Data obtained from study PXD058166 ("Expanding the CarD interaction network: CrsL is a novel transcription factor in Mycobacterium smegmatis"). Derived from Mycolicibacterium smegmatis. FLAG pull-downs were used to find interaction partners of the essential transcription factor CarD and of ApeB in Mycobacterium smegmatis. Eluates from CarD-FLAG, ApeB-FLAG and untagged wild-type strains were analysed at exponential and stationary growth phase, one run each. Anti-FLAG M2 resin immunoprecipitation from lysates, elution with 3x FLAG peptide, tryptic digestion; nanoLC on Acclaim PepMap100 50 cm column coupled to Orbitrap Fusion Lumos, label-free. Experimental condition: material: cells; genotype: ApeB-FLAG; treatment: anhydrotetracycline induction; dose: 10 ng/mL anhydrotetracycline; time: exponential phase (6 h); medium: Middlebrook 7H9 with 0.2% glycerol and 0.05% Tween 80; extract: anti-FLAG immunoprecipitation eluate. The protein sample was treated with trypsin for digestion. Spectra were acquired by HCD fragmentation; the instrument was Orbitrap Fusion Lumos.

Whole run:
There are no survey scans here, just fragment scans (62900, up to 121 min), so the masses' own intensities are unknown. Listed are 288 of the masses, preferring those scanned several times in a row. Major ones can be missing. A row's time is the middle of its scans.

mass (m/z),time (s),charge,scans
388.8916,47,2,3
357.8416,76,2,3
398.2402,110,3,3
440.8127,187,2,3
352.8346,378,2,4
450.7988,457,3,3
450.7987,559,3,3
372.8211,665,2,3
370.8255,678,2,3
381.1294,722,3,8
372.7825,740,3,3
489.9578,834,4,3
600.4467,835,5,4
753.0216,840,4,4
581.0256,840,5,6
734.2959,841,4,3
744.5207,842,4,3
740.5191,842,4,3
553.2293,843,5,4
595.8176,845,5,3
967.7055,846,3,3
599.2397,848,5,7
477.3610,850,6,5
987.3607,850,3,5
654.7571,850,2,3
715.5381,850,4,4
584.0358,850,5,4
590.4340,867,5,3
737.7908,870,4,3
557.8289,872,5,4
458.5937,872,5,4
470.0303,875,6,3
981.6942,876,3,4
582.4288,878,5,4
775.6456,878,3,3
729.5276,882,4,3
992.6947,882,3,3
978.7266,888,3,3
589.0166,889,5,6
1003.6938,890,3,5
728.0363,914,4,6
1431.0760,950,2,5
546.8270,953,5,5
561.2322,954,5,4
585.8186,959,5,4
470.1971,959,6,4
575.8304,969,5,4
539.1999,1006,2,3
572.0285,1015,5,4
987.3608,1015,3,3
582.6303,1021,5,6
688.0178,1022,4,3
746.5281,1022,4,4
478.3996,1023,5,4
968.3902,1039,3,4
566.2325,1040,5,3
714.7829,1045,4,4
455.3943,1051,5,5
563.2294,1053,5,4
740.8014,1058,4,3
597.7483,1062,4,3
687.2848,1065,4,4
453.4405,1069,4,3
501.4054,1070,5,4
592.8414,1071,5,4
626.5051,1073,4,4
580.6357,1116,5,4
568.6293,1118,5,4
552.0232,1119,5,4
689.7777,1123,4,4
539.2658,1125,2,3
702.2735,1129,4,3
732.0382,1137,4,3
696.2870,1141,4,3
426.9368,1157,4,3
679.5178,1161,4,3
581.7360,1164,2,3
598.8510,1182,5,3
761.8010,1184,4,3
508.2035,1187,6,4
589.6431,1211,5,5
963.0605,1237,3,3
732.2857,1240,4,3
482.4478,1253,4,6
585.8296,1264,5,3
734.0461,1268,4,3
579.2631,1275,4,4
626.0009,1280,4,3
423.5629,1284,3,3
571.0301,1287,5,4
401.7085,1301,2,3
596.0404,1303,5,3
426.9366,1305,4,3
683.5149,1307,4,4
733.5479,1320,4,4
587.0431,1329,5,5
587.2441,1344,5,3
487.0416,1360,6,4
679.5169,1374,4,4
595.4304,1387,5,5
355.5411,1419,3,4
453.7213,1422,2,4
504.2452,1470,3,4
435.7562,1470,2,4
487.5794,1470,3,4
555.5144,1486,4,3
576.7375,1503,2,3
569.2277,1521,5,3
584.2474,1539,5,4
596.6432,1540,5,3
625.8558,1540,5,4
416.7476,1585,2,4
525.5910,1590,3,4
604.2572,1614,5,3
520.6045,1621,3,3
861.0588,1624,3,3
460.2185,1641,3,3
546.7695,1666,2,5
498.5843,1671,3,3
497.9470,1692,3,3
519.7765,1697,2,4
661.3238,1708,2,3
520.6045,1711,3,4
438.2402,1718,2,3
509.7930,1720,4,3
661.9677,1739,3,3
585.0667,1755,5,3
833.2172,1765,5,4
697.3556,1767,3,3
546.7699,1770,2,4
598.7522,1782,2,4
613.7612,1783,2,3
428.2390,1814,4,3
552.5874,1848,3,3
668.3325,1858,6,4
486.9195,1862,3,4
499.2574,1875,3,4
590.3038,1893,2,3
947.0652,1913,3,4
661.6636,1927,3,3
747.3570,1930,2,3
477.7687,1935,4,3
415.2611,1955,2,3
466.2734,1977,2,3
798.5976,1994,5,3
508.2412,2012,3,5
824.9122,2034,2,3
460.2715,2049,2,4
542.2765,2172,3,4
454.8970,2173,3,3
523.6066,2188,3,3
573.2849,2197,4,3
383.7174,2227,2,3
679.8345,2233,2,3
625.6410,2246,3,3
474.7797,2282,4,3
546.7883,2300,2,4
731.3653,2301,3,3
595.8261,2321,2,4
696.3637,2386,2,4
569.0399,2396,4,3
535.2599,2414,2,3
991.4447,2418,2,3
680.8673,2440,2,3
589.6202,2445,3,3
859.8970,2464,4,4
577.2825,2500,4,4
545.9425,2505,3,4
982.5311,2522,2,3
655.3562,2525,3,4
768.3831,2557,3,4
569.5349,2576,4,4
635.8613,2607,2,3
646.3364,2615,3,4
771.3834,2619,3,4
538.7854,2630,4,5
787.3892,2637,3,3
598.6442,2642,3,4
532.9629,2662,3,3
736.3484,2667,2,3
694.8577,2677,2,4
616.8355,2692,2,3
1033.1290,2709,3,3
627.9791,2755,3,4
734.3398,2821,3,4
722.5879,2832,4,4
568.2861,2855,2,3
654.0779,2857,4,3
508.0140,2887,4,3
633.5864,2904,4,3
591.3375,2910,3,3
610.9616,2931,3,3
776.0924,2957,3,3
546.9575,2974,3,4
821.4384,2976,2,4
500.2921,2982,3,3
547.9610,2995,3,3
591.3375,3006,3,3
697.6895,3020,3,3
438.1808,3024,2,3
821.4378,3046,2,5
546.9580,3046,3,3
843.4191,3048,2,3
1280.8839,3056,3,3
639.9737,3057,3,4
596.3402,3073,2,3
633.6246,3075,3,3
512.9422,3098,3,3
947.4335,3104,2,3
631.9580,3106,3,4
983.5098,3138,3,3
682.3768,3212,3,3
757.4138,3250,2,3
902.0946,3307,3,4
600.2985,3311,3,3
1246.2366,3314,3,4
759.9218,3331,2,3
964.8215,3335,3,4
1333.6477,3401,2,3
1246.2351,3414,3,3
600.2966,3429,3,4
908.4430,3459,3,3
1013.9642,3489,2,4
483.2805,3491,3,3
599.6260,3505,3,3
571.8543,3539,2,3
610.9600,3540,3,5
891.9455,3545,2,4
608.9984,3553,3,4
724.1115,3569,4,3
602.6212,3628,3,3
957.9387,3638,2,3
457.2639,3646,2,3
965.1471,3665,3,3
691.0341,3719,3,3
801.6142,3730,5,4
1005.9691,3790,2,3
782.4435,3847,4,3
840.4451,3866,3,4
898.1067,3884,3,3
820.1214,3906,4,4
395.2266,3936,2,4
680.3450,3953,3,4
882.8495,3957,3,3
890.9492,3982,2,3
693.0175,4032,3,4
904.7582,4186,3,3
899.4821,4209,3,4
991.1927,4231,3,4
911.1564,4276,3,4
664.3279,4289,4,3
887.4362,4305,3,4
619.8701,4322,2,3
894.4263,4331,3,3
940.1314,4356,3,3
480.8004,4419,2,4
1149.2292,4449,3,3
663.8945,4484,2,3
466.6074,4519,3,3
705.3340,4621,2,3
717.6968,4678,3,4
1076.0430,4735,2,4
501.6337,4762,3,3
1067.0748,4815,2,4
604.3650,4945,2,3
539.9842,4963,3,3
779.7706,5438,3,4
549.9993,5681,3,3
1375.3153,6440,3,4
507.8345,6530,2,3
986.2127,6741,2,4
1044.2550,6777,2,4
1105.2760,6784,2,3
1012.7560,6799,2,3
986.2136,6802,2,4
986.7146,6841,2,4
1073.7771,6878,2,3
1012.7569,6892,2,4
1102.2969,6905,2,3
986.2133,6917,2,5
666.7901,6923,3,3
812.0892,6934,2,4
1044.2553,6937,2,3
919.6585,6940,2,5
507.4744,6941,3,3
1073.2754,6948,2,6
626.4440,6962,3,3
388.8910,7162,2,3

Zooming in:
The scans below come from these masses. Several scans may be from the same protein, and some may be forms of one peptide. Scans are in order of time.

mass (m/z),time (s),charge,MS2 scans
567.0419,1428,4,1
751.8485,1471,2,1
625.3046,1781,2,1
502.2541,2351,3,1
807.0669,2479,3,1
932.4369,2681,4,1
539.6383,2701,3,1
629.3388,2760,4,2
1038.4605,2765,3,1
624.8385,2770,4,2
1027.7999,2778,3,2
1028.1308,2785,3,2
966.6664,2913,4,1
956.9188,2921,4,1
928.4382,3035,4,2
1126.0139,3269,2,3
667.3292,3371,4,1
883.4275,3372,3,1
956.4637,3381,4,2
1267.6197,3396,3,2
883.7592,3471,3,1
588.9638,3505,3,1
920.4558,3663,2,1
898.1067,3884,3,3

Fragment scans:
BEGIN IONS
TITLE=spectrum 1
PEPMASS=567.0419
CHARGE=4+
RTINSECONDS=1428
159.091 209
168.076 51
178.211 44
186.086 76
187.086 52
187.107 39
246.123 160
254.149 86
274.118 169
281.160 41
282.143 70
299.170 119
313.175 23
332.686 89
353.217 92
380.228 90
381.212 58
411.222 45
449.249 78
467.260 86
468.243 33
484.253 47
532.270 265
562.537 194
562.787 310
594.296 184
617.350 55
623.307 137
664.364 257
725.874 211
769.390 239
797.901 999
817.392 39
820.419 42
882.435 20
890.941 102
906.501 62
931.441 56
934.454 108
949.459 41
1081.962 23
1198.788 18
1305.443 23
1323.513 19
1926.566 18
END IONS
Peaks accounted for:
- y15²⁺, 797.901
- p-NH3⁴⁺, 562.787
- y15³⁺, 532.270
- y6, 664.364
- y14²⁺, 769.390
- y13²⁺, 725.874
- Imm-W, 159.091
- p-H2O⁴⁺, 562.537
- y16³⁺, 594.296
- int. SW, 274.118
- int. SW-CO, 246.123
- y17³⁺, 623.307
- b3, 299.170
- y17²⁺, 934.454
- y16²⁺, 890.941
- b4-H2O, 380.228
- y6²⁺, 332.686
- int. PGV, 254.149
- b5-H2O, 467.260
- b2, 186.086
- b3-NH3, 282.143
- y8, 906.501
- b4-NH3, 381.212
- y11²⁺, 617.350
- b2-H2O, 168.076
- y13³⁺, 484.253
- y3, 411.222
- b3-H2O, 281.160
- int. VS, 187.107
- b5-NH3, 468.243
- y16-NH3²⁺, 882.435
Assignment: QGIVSWGSGC(cam)AQKNKPGVYTK - 99%

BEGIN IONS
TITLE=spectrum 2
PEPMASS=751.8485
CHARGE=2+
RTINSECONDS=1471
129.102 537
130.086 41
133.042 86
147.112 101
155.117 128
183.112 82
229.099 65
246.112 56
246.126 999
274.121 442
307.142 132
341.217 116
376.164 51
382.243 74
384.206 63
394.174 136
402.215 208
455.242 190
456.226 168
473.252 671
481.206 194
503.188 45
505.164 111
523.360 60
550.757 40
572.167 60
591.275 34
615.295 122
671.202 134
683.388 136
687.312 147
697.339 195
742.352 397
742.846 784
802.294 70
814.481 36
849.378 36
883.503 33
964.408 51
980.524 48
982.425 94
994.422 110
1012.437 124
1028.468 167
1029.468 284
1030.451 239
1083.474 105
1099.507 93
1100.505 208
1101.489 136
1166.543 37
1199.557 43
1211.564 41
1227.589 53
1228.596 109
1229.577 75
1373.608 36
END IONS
Peaks accounted for:
- a2, 246.126
- p-H2O²⁺, 742.846
- b4, 473.252
- y1-H2O, 129.102
- b2, 274.121
- y9, 1030.451
- b3, 402.215
- y4, 481.206
- b4-H2O, 455.242
- b4-NH3, 456.226
- y3, 394.174
- b6, 683.388
- y2, 307.142
- y9-H2O, 1012.437
- y11²⁺, 615.295
- y10-H2O, 1083.474
- y1, 147.112
- a1, 133.042
- y11, 1229.577
- y7-H2O, 802.294
- b3-H2O, 384.206
- y3-H2O, 376.164
- y11-H2O, 1211.564
- y1-NH3, 130.086
- b8, 883.503
Assignment: C(cam)LKAPILSDSSC(cam)K, carrying an aluminium ion in place of three protons (+23.958 Da) at an undetermined site - 90%

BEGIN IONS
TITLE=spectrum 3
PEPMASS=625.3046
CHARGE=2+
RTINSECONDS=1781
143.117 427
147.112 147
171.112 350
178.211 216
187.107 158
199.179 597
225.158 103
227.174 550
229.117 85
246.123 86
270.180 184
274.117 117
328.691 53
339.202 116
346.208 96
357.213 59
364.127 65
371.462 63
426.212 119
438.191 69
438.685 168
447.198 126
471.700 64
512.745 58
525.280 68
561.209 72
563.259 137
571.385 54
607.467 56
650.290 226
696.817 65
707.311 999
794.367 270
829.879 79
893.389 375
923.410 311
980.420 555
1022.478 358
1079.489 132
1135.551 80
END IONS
Peaks accounted for:
- y7, 707.311
- y9, 980.420
- a2, 143.117
- y8, 893.389
- b2, 171.112
- y6, 650.290
- b3, 270.180
- y8-NH3²⁺, 438.685
- int. VS, 187.107
- y1, 147.112
- y5, 563.259
- y10, 1079.489
- y8²⁺, 447.198
- int. SW, 274.117
- b4-H2O, 339.202
- y3, 346.208
- int. SW-CO, 246.123
- y8-H2O²⁺, 438.191
- b5-H2O, 525.280
- b4, 357.213
Assignment: GIVSWGSGC(cam)AQK - 99%

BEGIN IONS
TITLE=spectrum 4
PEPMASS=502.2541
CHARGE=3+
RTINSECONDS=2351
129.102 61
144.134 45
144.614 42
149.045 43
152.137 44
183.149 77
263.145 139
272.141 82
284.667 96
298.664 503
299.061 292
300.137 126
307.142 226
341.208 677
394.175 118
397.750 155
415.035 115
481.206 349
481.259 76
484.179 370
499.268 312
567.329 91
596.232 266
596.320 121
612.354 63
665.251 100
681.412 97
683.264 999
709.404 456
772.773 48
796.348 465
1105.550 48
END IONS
Relative to scan 2, the neutral mass is about 2.06 Da heavier. Shared peaks include that scan's y2, y3 and y4.
Peaks accounted for:
- y6, 683.264
- b5²⁺, 298.664
- y7, 796.348
- b6, 709.404
- y4, 481.206
- b4, 499.268
- y5, 596.232
- y2, 307.142
- b2, 300.137
- b5, 596.320
- y3, 394.175
- y6-H2O, 665.251
- a6, 681.412
- a2, 272.141
- b4-H2O, 481.259
- y1-H2O, 129.102
Assignment: (+26)-C(cam)LKAPILSDSSC(cam)K - 90%

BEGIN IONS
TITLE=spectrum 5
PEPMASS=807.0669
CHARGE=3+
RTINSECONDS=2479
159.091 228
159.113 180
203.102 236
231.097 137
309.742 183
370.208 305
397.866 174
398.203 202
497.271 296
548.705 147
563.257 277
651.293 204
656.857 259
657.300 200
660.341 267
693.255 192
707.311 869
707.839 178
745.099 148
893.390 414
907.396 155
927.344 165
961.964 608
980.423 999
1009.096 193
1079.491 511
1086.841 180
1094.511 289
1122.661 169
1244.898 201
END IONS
Against scan 3, the neutral mass is about 1169.58 Da heavier. The peaks in common include scan 3's y5, y7, y8, y9 and y10.
Peaks accounted for:
- y9, 980.423
- y7, 707.311
- y18²⁺, 961.964
- y10, 1079.491
- y8, 893.390
- a5, 370.208
- b6, 497.271
- y5, 563.257
- Imm-W, 159.091
- b5, 398.203
- b7, 657.300
Assignment: SGGPVVC(cam)SGKLQGIVSWGSGC(cam)AQK - 90%

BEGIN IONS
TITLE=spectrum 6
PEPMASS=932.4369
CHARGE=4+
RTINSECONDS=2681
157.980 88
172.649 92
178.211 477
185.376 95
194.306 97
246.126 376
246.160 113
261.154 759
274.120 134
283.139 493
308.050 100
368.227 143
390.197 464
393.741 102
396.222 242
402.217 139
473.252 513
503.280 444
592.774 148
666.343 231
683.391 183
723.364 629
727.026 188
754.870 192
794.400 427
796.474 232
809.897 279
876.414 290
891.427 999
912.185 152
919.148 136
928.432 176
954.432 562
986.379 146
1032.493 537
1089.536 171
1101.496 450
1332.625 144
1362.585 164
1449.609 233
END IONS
Relative to scan 2, this peptide measures about 2224.04 Da heavier. Shared peaks include that scan's b2, b3, b4 and b6.
Peaks accounted for:
- b16²⁺, 891.427
- y3, 261.154
- y7, 723.364
- y9, 954.432
- b19²⁺, 1032.493
- b4, 473.252
- int. PGQ, 283.139
- y4, 390.197
- y10, 1101.496
- y5, 503.280
- y8, 794.400
- a2, 246.126
- b15²⁺, 809.897
- int. PGQI, 396.222
- y13, 1449.609
- b7, 796.474
- y6, 666.343
- b6, 683.391
- y12, 1362.585
- b12, 1332.625
- b3, 402.217
- b2, 274.120
Assignment: C(cam)LKAPILSDSSC(cam)KSAYPGQITSNM(ox)FC(cam)AGYLEGGK - 99%

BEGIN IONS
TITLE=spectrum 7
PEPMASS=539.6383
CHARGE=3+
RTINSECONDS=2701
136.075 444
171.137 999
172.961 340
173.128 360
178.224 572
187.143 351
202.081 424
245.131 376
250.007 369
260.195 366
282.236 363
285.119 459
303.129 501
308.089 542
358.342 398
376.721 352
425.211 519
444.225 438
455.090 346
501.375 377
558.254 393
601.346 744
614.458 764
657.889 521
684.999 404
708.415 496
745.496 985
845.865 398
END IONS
Peaks accounted for:
- y6, 745.496
- y5, 614.458
- y10²⁺, 601.346
- y11²⁺, 657.889
- b3, 303.129
- y12²⁺, 708.415
- b3-H2O, 285.119
- b2, 202.081
- y4, 501.375
- int. IM, 245.131
- y2, 260.195
Assignment: SNTLNNDIMLIKLK - 99%

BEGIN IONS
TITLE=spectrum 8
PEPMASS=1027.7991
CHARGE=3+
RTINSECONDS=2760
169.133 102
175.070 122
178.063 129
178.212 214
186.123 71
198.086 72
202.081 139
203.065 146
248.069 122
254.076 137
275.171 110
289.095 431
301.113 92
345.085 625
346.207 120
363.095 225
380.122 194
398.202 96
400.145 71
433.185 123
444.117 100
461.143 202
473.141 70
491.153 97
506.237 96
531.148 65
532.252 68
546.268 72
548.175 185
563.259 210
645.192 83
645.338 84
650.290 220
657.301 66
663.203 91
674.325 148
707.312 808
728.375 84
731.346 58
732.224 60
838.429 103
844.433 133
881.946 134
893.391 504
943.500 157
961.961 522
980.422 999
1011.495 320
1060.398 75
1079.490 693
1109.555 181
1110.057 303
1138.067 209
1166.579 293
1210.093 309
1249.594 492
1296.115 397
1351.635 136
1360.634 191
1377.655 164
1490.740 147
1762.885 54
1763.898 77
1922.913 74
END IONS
Compared with scan 5, this peptide measures about 662.20 Da heavier. The peaks in common include that scan's y5, y7, y8, y9, y10 and y18²⁺. Shifted by that mass: that scan's b5 to 1060.398 (b11 here).
Peaks accounted for:
- y9, 980.422
- y7, 707.312
- y10, 1079.490
- b3-H2O, 345.085
- y18²⁺, 961.961
- y8, 893.391
- y12, 1249.594
- int. C(cam)Q, 289.095
- y26²⁺, 1296.115
- y19²⁺, 1011.495
- y24²⁺, 1210.093
- y21²⁺ 13C, 1110.057
- y23²⁺, 1166.579
- b3, 363.095
- y6, 650.290
- y5, 563.259
- y22²⁺, 1138.067
- int. C(cam)QGD, 461.143
- y13-NH3, 1360.634
- b5, 548.175
- y21²⁺, 1109.555
- y13, 1377.655
- y14, 1490.740
- b2, 203.065
- int. SGG, 202.081
- y27-NH3²⁺, 1351.635
- y17²⁺, 881.946
- int. C(cam)SGK, 433.185
- a2, 175.070
- int. SC(cam), 248.069
- y3, 346.207
- y2, 275.171
- y16²⁺, 838.429
- b4, 491.153
- y4, 506.237
- int. QGD, 301.113
- b6, 663.203
- b6-H2O, 645.192
- y17 13C, 1763.898
- b11, 1060.398
- y18, 1922.913
- int. GK, 186.123
- b4-H2O, 473.141
- b5-NH3, 531.148
- b7-H2O, 732.224
- y17, 1762.885
Assignment: DSC(cam)QGDSGGPVVC(cam)SGKLQGIVSWGSGC(cam)AQK - 99%

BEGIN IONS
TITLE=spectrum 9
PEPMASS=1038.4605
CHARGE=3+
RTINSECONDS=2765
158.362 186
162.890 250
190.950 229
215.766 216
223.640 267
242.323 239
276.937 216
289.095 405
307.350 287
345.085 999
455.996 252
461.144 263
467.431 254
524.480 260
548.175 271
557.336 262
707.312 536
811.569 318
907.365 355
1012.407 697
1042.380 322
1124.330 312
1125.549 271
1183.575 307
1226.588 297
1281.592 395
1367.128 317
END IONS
Peaks accounted for:
- b3-H2O, 345.085
- y9, 1012.407
- y7, 707.312
- int. C(cam)Q, 289.095
- y12, 1281.592
- y8-H2O, 907.365
- b11-H2O, 1042.380
- y27-H2O²⁺, 1367.128
- y21²⁺, 1125.549
- b5, 548.175
- int. C(cam)QGD, 461.144
Assignment: DSC(cam)QGDSGGPVVC(cam)SGKLQGIVSW(diox)GSGC(cam)AQK - 40%; alternatively none of these - 60%

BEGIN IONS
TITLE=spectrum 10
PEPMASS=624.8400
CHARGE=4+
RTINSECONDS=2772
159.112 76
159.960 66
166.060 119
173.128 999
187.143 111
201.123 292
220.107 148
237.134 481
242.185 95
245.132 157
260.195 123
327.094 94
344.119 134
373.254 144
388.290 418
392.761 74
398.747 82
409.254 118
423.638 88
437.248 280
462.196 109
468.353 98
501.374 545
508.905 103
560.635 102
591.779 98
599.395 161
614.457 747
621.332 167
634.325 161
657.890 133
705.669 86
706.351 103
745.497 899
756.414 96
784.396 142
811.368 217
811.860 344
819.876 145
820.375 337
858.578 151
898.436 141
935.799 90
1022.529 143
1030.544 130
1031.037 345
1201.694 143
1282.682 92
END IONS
Peaks accounted for:
- a2, 173.128
- y6, 745.497
- y5, 614.457
- y4, 501.374
- int. VH, 237.134
- y3, 388.290
- b2, 201.123
- b4, 437.248
- b15-NH3²⁺, 811.368
- b6, 621.332
- int. IM, 245.132
- y7, 858.578
- b15²⁺, 819.876
- y6²⁺, 373.254
- y10, 1201.694
- b7, 784.396
- b8, 898.436
- int. NND, 344.119
- y11²⁺, 657.890
- y18²⁺, 1030.544
- y2, 260.195
- a4, 409.254
- int. PSYN, 462.196
- int. LIKL, 468.353
- b11²⁺, 591.779
- y2-H2O, 242.185
Assignment: SIVHPSYNS(-h2o)NTLNNDIMLIKLK - 50%; alternatively SIVHPSYNSNT(-h2o)LNNDIMLIKLK - 40%
The peaks do not settle the modification site.

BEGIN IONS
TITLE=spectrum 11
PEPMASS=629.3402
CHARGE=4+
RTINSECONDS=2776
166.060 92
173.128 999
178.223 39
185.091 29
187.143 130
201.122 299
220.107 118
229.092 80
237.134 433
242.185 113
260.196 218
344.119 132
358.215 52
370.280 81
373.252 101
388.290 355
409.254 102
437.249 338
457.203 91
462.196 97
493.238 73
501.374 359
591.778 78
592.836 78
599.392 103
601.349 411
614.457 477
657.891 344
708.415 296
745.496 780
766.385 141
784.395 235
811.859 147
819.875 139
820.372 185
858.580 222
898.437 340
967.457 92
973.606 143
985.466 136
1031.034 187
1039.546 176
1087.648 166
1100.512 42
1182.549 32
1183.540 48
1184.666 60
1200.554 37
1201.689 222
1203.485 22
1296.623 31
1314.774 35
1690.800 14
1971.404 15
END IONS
Relative to scan 7, this peptide measures about 897.44 Da heavier. Shared peaks include scan 7's y2, y4, y5, y6, y10²⁺, y11²⁺ and y12²⁺. Moved by the same mass: that scan's b3 to 1200.554 (b11 here).
Peaks accounted for:
- a2, 173.128
- y6, 745.496
- y5, 614.457
- int. VH, 237.134
- y10²⁺, 601.349
- y4, 501.374
- y3, 388.290
- y11²⁺, 657.891
- b8, 898.437
- b4, 437.249
- b2, 201.122
- y12²⁺, 708.415
- b7, 784.395
- y10, 1201.689
- y7, 858.580
- y2, 260.196
- y18-NH3²⁺, 1031.034
- b15-NH3²⁺, 820.372
- y18²⁺, 1039.546
- y9, 1087.648
- y8, 973.606
- b7-H2O, 766.385
- b15-H2O²⁺, 819.875
- b9, 985.466
- int. NND, 344.119
- y2-H2O, 242.185
- a4, 409.254
- y6²⁺, 373.252
- int. PSYN, 462.196
- b9-H2O, 967.457
- int. LNND, 457.203
- y3-H2O, 370.280
- int. NN, 229.092
- b11-H2O²⁺, 591.778
- y10-NH3²⁺, 592.836
- b9²⁺, 493.238
- y10-NH3, 1184.666
- int. IML, 358.215
- b11-NH3, 1183.540
- b11, 1200.554
- y11, 1314.774
- b11-H2O, 1182.549
- b12-NH3, 1296.623
- int. PS, 185.091
Assignment: SIVHPSYNSNTLNNDIMLIKLK - 99%

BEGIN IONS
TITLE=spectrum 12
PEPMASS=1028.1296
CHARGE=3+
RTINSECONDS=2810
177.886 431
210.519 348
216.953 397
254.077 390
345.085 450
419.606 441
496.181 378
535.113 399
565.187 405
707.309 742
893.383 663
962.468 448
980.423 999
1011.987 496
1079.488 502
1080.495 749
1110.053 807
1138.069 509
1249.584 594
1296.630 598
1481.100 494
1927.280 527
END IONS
Against scan 8, the neutral mass is about 0.99 Da heavier. Recurring here: scan 8's y7, y8, y9, y10 and y12. Moved by the same mass, divided by the ion's charge: that scan's y18²⁺ to 962.468, y19²⁺ to 1011.987, y21²⁺ to 1110.053, y26²⁺ to 1296.630.
Peaks accounted for:
- y9, 980.423
- y21²⁺, 1110.053
- y7, 707.309
- y8, 893.383
- y26²⁺, 1296.630
- y12, 1249.584
- y10, 1079.488
- y19²⁺, 1011.987
- b3-H2O, 345.085
- y18²⁺, 962.468
Assignment: DSC(cam)QGDSGGPVVC(cam)SGKLQ(deam)GIVSWGSGC(cam)AQK - 80%; alternatively none of these - 20%

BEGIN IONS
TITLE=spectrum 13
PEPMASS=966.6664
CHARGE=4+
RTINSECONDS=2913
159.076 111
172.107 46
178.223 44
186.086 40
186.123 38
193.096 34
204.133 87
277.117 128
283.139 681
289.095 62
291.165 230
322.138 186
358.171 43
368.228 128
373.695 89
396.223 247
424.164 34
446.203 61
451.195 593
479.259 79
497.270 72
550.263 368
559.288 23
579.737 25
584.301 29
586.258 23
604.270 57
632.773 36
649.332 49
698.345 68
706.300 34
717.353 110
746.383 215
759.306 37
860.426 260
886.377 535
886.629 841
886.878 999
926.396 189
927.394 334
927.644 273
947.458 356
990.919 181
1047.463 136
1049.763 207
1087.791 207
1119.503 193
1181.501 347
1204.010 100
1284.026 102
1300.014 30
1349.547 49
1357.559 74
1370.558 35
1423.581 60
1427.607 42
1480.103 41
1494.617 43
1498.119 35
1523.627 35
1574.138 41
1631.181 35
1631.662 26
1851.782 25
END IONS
Peaks accounted for: no ion series assigned
Assignment: none found

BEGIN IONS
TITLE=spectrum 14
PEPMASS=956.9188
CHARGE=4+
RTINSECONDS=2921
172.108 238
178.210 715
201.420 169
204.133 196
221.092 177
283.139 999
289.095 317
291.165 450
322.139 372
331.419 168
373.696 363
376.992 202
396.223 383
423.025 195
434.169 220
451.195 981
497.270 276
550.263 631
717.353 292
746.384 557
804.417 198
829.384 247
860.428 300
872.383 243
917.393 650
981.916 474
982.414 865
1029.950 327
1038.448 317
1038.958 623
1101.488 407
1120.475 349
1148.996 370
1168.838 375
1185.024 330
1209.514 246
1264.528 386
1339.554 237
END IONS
Peaks accounted for:
- int. PGQ, 283.139
- y4, 451.195
- y20²⁺, 982.414
- y35⁴⁺, 917.393
- y5, 550.263
- y21²⁺, 1038.958
- y7, 746.384
- y3, 291.165
- y12-H2O, 1101.488
- y25²⁺, 1264.528
- int. PGQI, 396.223
- b3, 322.139
- y23²⁺, 1148.996
- y7²⁺, 373.696
- y22²⁺, 1120.475
- y21-H2O²⁺, 1029.950
- int. C(cam)AG, 289.095
- y9, 860.428
- b7, 717.353
- int. PGQIT, 497.270
- b23-NH3²⁺, 1209.514
- y4-NH3, 434.169
- y2, 204.133
- int. GY, 221.092
Assignment: SAYPGQITSNMFC(cam)AGYLEGGKDSC(cam)Q(-nh3)GDSGGPVVC(cam)SGK - 30%; alternatively none of these - 70%

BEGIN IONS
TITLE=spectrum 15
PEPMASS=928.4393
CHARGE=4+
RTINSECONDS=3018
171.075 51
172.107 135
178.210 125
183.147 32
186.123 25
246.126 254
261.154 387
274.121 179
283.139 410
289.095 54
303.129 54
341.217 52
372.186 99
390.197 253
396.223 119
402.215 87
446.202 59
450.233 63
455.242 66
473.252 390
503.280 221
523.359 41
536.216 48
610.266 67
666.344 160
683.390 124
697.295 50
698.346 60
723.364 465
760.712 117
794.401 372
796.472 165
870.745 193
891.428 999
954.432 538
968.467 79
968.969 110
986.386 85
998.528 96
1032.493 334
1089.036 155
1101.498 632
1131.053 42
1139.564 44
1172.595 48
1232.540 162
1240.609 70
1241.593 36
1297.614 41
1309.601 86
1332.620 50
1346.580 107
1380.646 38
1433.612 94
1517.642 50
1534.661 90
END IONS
Compared with scan 6, the neutral mass is about 15.99 Da lighter. The peaks in common include scan 6's y3, y4, y5, y6, y7, y8, y9 and y10. Moved by the same mass: that scan's y12 to 1346.580, y13 to 1433.612.
Peaks accounted for:
- b16²⁺, 891.428
- y10, 1101.498
- y9, 954.432
- y7, 723.364
- int. PGQ, 283.139
- b4, 473.252
- y3, 261.154
- y8, 794.401
- b19²⁺, 1032.493
- a2, 246.126
- y4, 390.197
- y5, 503.280
- b24³⁺, 870.745
- b2, 274.121
- b7, 796.472
- y11, 1232.540
- y6, 666.344
- b20²⁺, 1089.036
- b6, 683.390
- int. PGQI, 396.223
- b18²⁺ 13C, 968.969
- y12, 1346.580
- y4-H2O, 372.186
- b9, 998.528
- y13, 1433.612
- y14, 1534.661
- b3, 402.215
- b18²⁺, 968.467
- b4-H2O, 455.242
- int. KSAY, 450.233
- int. YPGQ, 446.202
- int. TSN, 303.129
- int. C(cam)AG, 289.095
- b12, 1332.620
- y14-NH3, 1517.642
- b11, 1172.595
- b21²⁺, 1139.564
- b21-NH3²⁺, 1131.053
- y2-H2O, 186.123
Assignment: C(cam)LKAPILSDSSC(cam)KSAYPGQITSNMFC(cam)AGYLEGGK - 99%

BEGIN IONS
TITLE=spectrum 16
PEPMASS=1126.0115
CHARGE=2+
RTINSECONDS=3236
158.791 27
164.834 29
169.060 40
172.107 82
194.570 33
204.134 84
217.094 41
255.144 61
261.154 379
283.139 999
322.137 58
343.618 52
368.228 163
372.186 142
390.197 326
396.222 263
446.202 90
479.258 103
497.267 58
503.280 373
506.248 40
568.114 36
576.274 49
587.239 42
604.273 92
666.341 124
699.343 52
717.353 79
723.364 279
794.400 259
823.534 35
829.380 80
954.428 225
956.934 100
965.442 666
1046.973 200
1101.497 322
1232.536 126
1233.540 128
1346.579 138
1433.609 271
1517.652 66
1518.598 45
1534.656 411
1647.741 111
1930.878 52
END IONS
Compared with scan 15, this peptide measures about 1459.72 Da lighter. Recurring here: that scan's y7, y8, y9, y10, y11, y12, y13 and y14.
Peaks accounted for:
- int. PGQ, 283.139
- y18²⁺, 965.442
- y14, 1534.656
- y3, 261.154
- y5, 503.280
- y4, 390.197
- y10, 1101.497
- y7, 723.364
- y13, 1433.609
- int. PGQI, 396.222
- y8, 794.400
- y9, 954.428
- y19²⁺, 1046.973
- y4-H2O, 372.186
- y12, 1346.579
- y11 13C, 1233.540
- y11, 1232.536
- y6, 666.341
- y15, 1647.741
- y18-NH3²⁺, 956.934
- b6, 604.273
- int. YPGQ, 446.202
- y2, 204.134
- b7, 717.353
- int. PGQIT, 497.267
- b3, 322.137
- b7-H2O, 699.343
- a6, 576.274
- b6-NH3, 587.239
Assignment: SAYPGQITSNMFC(cam)AGYLEGGK - 99%

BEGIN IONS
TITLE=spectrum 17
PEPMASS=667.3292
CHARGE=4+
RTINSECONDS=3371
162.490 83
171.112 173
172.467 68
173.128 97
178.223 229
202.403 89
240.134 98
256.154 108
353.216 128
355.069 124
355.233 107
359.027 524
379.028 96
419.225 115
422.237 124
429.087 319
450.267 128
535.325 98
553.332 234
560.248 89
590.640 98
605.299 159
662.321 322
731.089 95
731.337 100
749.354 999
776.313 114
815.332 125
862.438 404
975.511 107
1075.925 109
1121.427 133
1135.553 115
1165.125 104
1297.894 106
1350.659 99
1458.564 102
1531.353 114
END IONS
Peaks accounted for:
- y7, 749.354
- y8, 862.438
- y6, 662.321
- b6-H2O, 553.332
- b2, 171.112
- y5, 605.299
- b4-H2O, 353.216
- y4, 419.225
- y10, 1135.553
- y9, 975.511
- y7-H2O, 731.337
- b3-H2O, 240.134
Assignment: VASISLPTSC(cam)ASAGTQC(cam)LISGWGNTK - 90%

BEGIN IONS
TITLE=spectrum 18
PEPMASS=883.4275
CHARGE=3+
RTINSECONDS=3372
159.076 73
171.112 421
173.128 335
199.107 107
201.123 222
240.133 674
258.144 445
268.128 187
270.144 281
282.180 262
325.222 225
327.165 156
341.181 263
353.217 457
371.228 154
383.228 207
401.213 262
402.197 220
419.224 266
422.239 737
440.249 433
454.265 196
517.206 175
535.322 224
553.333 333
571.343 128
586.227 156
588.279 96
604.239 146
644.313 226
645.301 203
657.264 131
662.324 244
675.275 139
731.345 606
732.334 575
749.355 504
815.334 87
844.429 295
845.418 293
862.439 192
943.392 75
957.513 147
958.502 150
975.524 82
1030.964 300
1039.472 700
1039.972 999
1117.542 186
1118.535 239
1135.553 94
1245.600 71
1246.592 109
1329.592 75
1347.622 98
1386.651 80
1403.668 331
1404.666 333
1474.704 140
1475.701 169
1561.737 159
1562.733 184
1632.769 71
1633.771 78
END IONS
Peaks accounted for: no ion series assigned
Assignment: unidentified

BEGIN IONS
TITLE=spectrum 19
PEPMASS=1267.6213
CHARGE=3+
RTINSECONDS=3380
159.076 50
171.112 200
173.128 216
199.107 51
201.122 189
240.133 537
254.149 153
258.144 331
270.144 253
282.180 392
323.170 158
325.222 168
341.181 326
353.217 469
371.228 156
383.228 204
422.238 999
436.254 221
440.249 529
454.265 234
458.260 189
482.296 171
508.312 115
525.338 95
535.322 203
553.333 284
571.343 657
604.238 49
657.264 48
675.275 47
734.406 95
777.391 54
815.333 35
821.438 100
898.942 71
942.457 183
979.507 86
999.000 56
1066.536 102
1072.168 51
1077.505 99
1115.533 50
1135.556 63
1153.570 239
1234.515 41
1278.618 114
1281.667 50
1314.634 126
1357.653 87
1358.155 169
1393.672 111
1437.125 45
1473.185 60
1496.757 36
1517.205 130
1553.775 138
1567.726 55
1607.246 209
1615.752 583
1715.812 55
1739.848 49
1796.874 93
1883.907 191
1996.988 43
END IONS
Against scan 17, this peptide measures about 1134.55 Da heavier. Shared peaks include scan 17's b2. Shifted by that mass: scan 17's y4 to 1553.775 (y15 here), y5 to 1739.848 (y16 here), y6 to 1796.874 (y17 here), y7 to 1883.907 (y18 here), y8 to 1996.988 (y19 here).
Peaks accounted for:
- b6, 571.343
- b32²⁺, 1615.752
- b3-H2O, 240.133
- b5-H2O, 440.249
- b4-H2O, 353.217
- b3, 258.144
- b6-H2O, 553.333
- y11, 1153.570
- int. SI-CO, 173.128
- b32-NH3²⁺, 1607.246
- b2, 171.112
- y18, 1883.907
- int. SI, 201.122
- b5, 458.260
- y18²⁺, 942.457
- y26²⁺ 13C, 1358.155
- b4, 371.228
- y15, 1553.775
- y24²⁺, 1278.618
- y10, 1066.536
- y7, 821.438
- y6, 734.406
- y17, 1796.874
- y26²⁺, 1357.653
- y9, 979.507
- y17²⁺, 898.942
- y21²⁺, 1135.556
- y28²⁺, 1473.185
- y19²⁺, 999.000
- y33²⁺, 1715.812
- y15²⁺, 777.391
- int. PT, 199.107
- y12, 1281.667
- int. AS, 159.076
- int. PTSC(cam)AS, 604.238
- y16, 1739.848
- y19, 1996.988
- y14, 1496.757
Assignment: VASISLPTSC(cam)ASAGTQC(cam)LISGWGNTKSSGTSYPDVLK - 99%

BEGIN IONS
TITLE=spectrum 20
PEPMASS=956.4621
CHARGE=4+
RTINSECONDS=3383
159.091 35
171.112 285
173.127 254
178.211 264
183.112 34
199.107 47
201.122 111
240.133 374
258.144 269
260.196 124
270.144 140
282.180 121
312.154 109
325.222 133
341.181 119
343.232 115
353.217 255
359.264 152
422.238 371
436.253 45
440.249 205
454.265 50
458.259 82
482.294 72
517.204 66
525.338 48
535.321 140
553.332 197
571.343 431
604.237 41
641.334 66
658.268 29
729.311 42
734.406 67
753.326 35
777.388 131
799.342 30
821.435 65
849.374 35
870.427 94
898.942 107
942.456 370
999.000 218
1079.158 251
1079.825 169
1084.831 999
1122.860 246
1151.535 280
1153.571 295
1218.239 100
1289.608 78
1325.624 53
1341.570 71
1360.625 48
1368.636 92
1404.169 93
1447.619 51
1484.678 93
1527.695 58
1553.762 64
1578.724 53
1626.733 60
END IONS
Peaks accounted for: no ion series assigned
Assignment: unassigned

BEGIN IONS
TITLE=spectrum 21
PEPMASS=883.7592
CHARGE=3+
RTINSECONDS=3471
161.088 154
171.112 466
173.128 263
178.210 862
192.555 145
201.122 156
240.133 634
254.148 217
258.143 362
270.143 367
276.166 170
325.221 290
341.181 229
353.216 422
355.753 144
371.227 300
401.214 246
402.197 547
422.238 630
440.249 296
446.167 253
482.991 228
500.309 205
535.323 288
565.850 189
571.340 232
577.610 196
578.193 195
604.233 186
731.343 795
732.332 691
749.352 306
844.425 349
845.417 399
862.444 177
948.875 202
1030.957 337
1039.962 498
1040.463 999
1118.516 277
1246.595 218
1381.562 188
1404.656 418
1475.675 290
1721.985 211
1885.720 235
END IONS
Peaks accounted for: no ion series assigned
Assignment: unidentified

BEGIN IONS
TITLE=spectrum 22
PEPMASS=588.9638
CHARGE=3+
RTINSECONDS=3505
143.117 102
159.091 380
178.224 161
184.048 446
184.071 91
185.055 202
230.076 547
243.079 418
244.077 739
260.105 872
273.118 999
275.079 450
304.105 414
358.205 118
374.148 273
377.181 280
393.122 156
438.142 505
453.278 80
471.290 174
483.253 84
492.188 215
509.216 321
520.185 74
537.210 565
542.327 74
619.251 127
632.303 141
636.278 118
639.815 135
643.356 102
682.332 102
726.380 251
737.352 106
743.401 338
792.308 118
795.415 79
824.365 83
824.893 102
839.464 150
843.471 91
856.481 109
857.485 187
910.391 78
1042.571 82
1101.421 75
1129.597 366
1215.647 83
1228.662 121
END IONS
Peaks accounted for:
- y3, 273.118
- b2, 260.105
- b4, 537.210
- int. C(cam)NY, 438.142
- int. C(cam)N, 275.079
- Imm-W, 159.091
- y10, 1129.597
- y7, 743.401
- a4, 509.216
- int. NYV, 377.181
- b3, 374.148
- y7-NH3, 726.380
- y2-NH3, 185.055
- int. IKQT, 471.290
- y8-NH3, 839.464
- b10²⁺, 639.815
- b5-NH3, 619.251
- y11, 1228.662
- int. KQT, 358.205
- b5, 636.278
- y8, 856.481
- y14-NH3²⁺, 824.893
- y2-H2O, 184.071
- y9, 1042.571
- b4-NH3, 520.185
Assignment: VC(cam)NYVSWIKQTIAS(-h2o)N - 85%; alternatively none of these - 15%

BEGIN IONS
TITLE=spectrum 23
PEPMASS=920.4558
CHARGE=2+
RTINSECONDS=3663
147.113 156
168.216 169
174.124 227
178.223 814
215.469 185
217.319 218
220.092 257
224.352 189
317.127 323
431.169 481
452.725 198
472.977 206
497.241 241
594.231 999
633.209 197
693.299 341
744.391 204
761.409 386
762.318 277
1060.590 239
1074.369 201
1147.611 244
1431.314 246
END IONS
Peaks accounted for:
- b4, 594.231
- b3, 431.169
- y7, 761.409
- b5, 693.299
- b2, 317.127
- b6-H2O, 762.318
- y2, 220.092
- y10, 1147.611
- y7-NH3, 744.391
Assignment: (cam)-VC(cam)NYVSWIKQTIASN - 90%

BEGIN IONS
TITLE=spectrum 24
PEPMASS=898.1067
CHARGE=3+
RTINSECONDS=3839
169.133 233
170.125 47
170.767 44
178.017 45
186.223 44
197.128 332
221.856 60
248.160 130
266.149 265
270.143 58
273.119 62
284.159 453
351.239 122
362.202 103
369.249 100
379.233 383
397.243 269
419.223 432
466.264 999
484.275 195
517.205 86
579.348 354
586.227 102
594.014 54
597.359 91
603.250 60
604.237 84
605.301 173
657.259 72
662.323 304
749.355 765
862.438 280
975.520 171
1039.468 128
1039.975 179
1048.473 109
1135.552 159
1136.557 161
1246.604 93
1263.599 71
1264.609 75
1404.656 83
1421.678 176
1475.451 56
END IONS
Relative to scan 17, this peptide measures about 26.01 Da heavier. Shared peaks include scan 17's y4, y5, y6, y7, y8, y9 and y10. Shifted by that mass: that scan's b2 to 197.128.
Peaks accounted for:
- b5-H2O, 466.264
- y7, 749.355
- b3, 284.159
- y4, 419.223
- b4-H2O, 379.233
- b6-H2O, 579.348
- b2, 197.128
- y6, 662.323
- y8, 862.438
- b4, 397.243
- b3-H2O, 266.149
- a2, 169.133
- b5, 484.275
- y20-H2O²⁺ 13C, 1039.975
- y13, 1421.678
- y5, 605.301
- y9, 975.520
- y10 13C, 1136.557
- y10, 1135.552
- y2, 248.160
- y20-H2O²⁺, 1039.468
- y20²⁺, 1048.473
- y3, 362.202
- a4, 369.249
- b6, 597.359
- int. PTSC(cam)A, 517.205
- int. PTSC(cam)AS, 604.237
- y13-NH3, 1404.656
- y11 13C, 1264.609
- y11, 1263.599
- int. GNT, 273.119
Assignment: (+26)-VASISLPTSC(cam)ASAGTQC(cam)LISGWGNTK - 90%

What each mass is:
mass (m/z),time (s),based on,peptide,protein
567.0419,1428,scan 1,QGIVSWGSGC(cam)AQKNKPGVYTK,"PRSS1 of Bos taurus, a contaminant"
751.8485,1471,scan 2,C(cam)LKAPILSDSSC(cam)K + an aluminium ion in place of three protons (+23.958 Da) (site open),"PRSS1 of Bos taurus, a contaminant"
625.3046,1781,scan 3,GIVSWGSGC(cam)AQK,"PRSS1 of Bos taurus, a contaminant"
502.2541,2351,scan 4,(+26)-C(cam)LKAPILSDSSC(cam)K,"PRSS1 of Bos taurus, a contaminant"
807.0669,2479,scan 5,SGGPVVC(cam)SGKLQGIVSWGSGC(cam)AQK,"PRSS1 of Bos taurus, a contaminant"
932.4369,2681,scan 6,C(cam)LKAPILSDSSC(cam)KSAYPGQITSNM(ox)FC(cam)AGYLEGGK,"PRSS1 of Bos taurus, a contaminant"
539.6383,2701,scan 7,SNTLNNDIMLIKLK,"PRSS1 of Bos taurus, a contaminant"
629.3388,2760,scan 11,SIVHPSYNSNTLNNDIMLIKLK,"PRSS1 of Bos taurus, a contaminant"
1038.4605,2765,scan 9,DSC(cam)QGDSGGPVVC(cam)SGKLQGIVSW(diox)GSGC(cam)AQK (only a guess),"PRSS1 of Bos taurus, a contaminant, if the peptide is right"
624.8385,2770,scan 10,SIVHPSYNS(-h2o)NTLNNDIMLIKLK (site uncertain),"PRSS1 of Bos taurus, a contaminant"
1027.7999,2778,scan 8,DSC(cam)QGDSGGPVVC(cam)SGKLQGIVSWGSGC(cam)AQK,"PRSS1 of Bos taurus, a contaminant"
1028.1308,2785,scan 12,DSC(cam)QGDSGGPVVC(cam)SGKLQ(deam)GIVSWGSGC(cam)AQK (uncertain),"PRSS1 of Bos taurus, a contaminant, if the peptide is right"
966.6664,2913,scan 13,no label,-
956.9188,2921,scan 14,SAYPGQITSNMFC(cam)AGYLEGGKDSC(cam)Q(-nh3)GDSGGPVVC(cam)SGK (only a guess),"PRSS1 of Bos taurus, a contaminant, if the peptide is right"
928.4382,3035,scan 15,C(cam)LKAPILSDSSC(cam)KSAYPGQITSNMFC(cam)AGYLEGGK,"PRSS1 of Bos taurus, a contaminant"
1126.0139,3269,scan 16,SAYPGQITSNMFC(cam)AGYLEGGK,"PRSS1 of Bos taurus, a contaminant"
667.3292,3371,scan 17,VASISLPTSC(cam)ASAGTQC(cam)LISGWGNTK,"PRSS1 of Bos taurus, a contaminant"
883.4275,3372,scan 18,no label,-
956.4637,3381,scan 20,no label,-
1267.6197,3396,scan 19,VASISLPTSC(cam)ASAGTQC(cam)LISGWGNTKSSGTSYPDVLK,"PRSS1 of Bos taurus, a contaminant"
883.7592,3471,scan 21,no label,-
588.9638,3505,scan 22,VC(cam)NYVSWIKQTIAS(-h2o)N,"PRSS1 of Bos taurus, a contaminant"
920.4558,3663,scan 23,(cam)-VC(cam)NYVSWIKQTIASN,"PRSS1 of Bos taurus, a contaminant"
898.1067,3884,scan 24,(+26)-VASISLPTSC(cam)ASAGTQC(cam)LISGWGNTK,"PRSS1 of Bos taurus, a contaminant"

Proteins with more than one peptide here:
- Scans 1, 2, 3, 4, 5, 6, 7, 8, 10, 11, 15, 16, 17, 19, 22, 23 and 24: 12 peptides of Serine protease 1 (PRSS1, P00760, Bos taurus), a common contaminant. These scans cover residues 93-114 and 123-246 of its 246 residues. Scans 9, 12 and 14 may belong here too.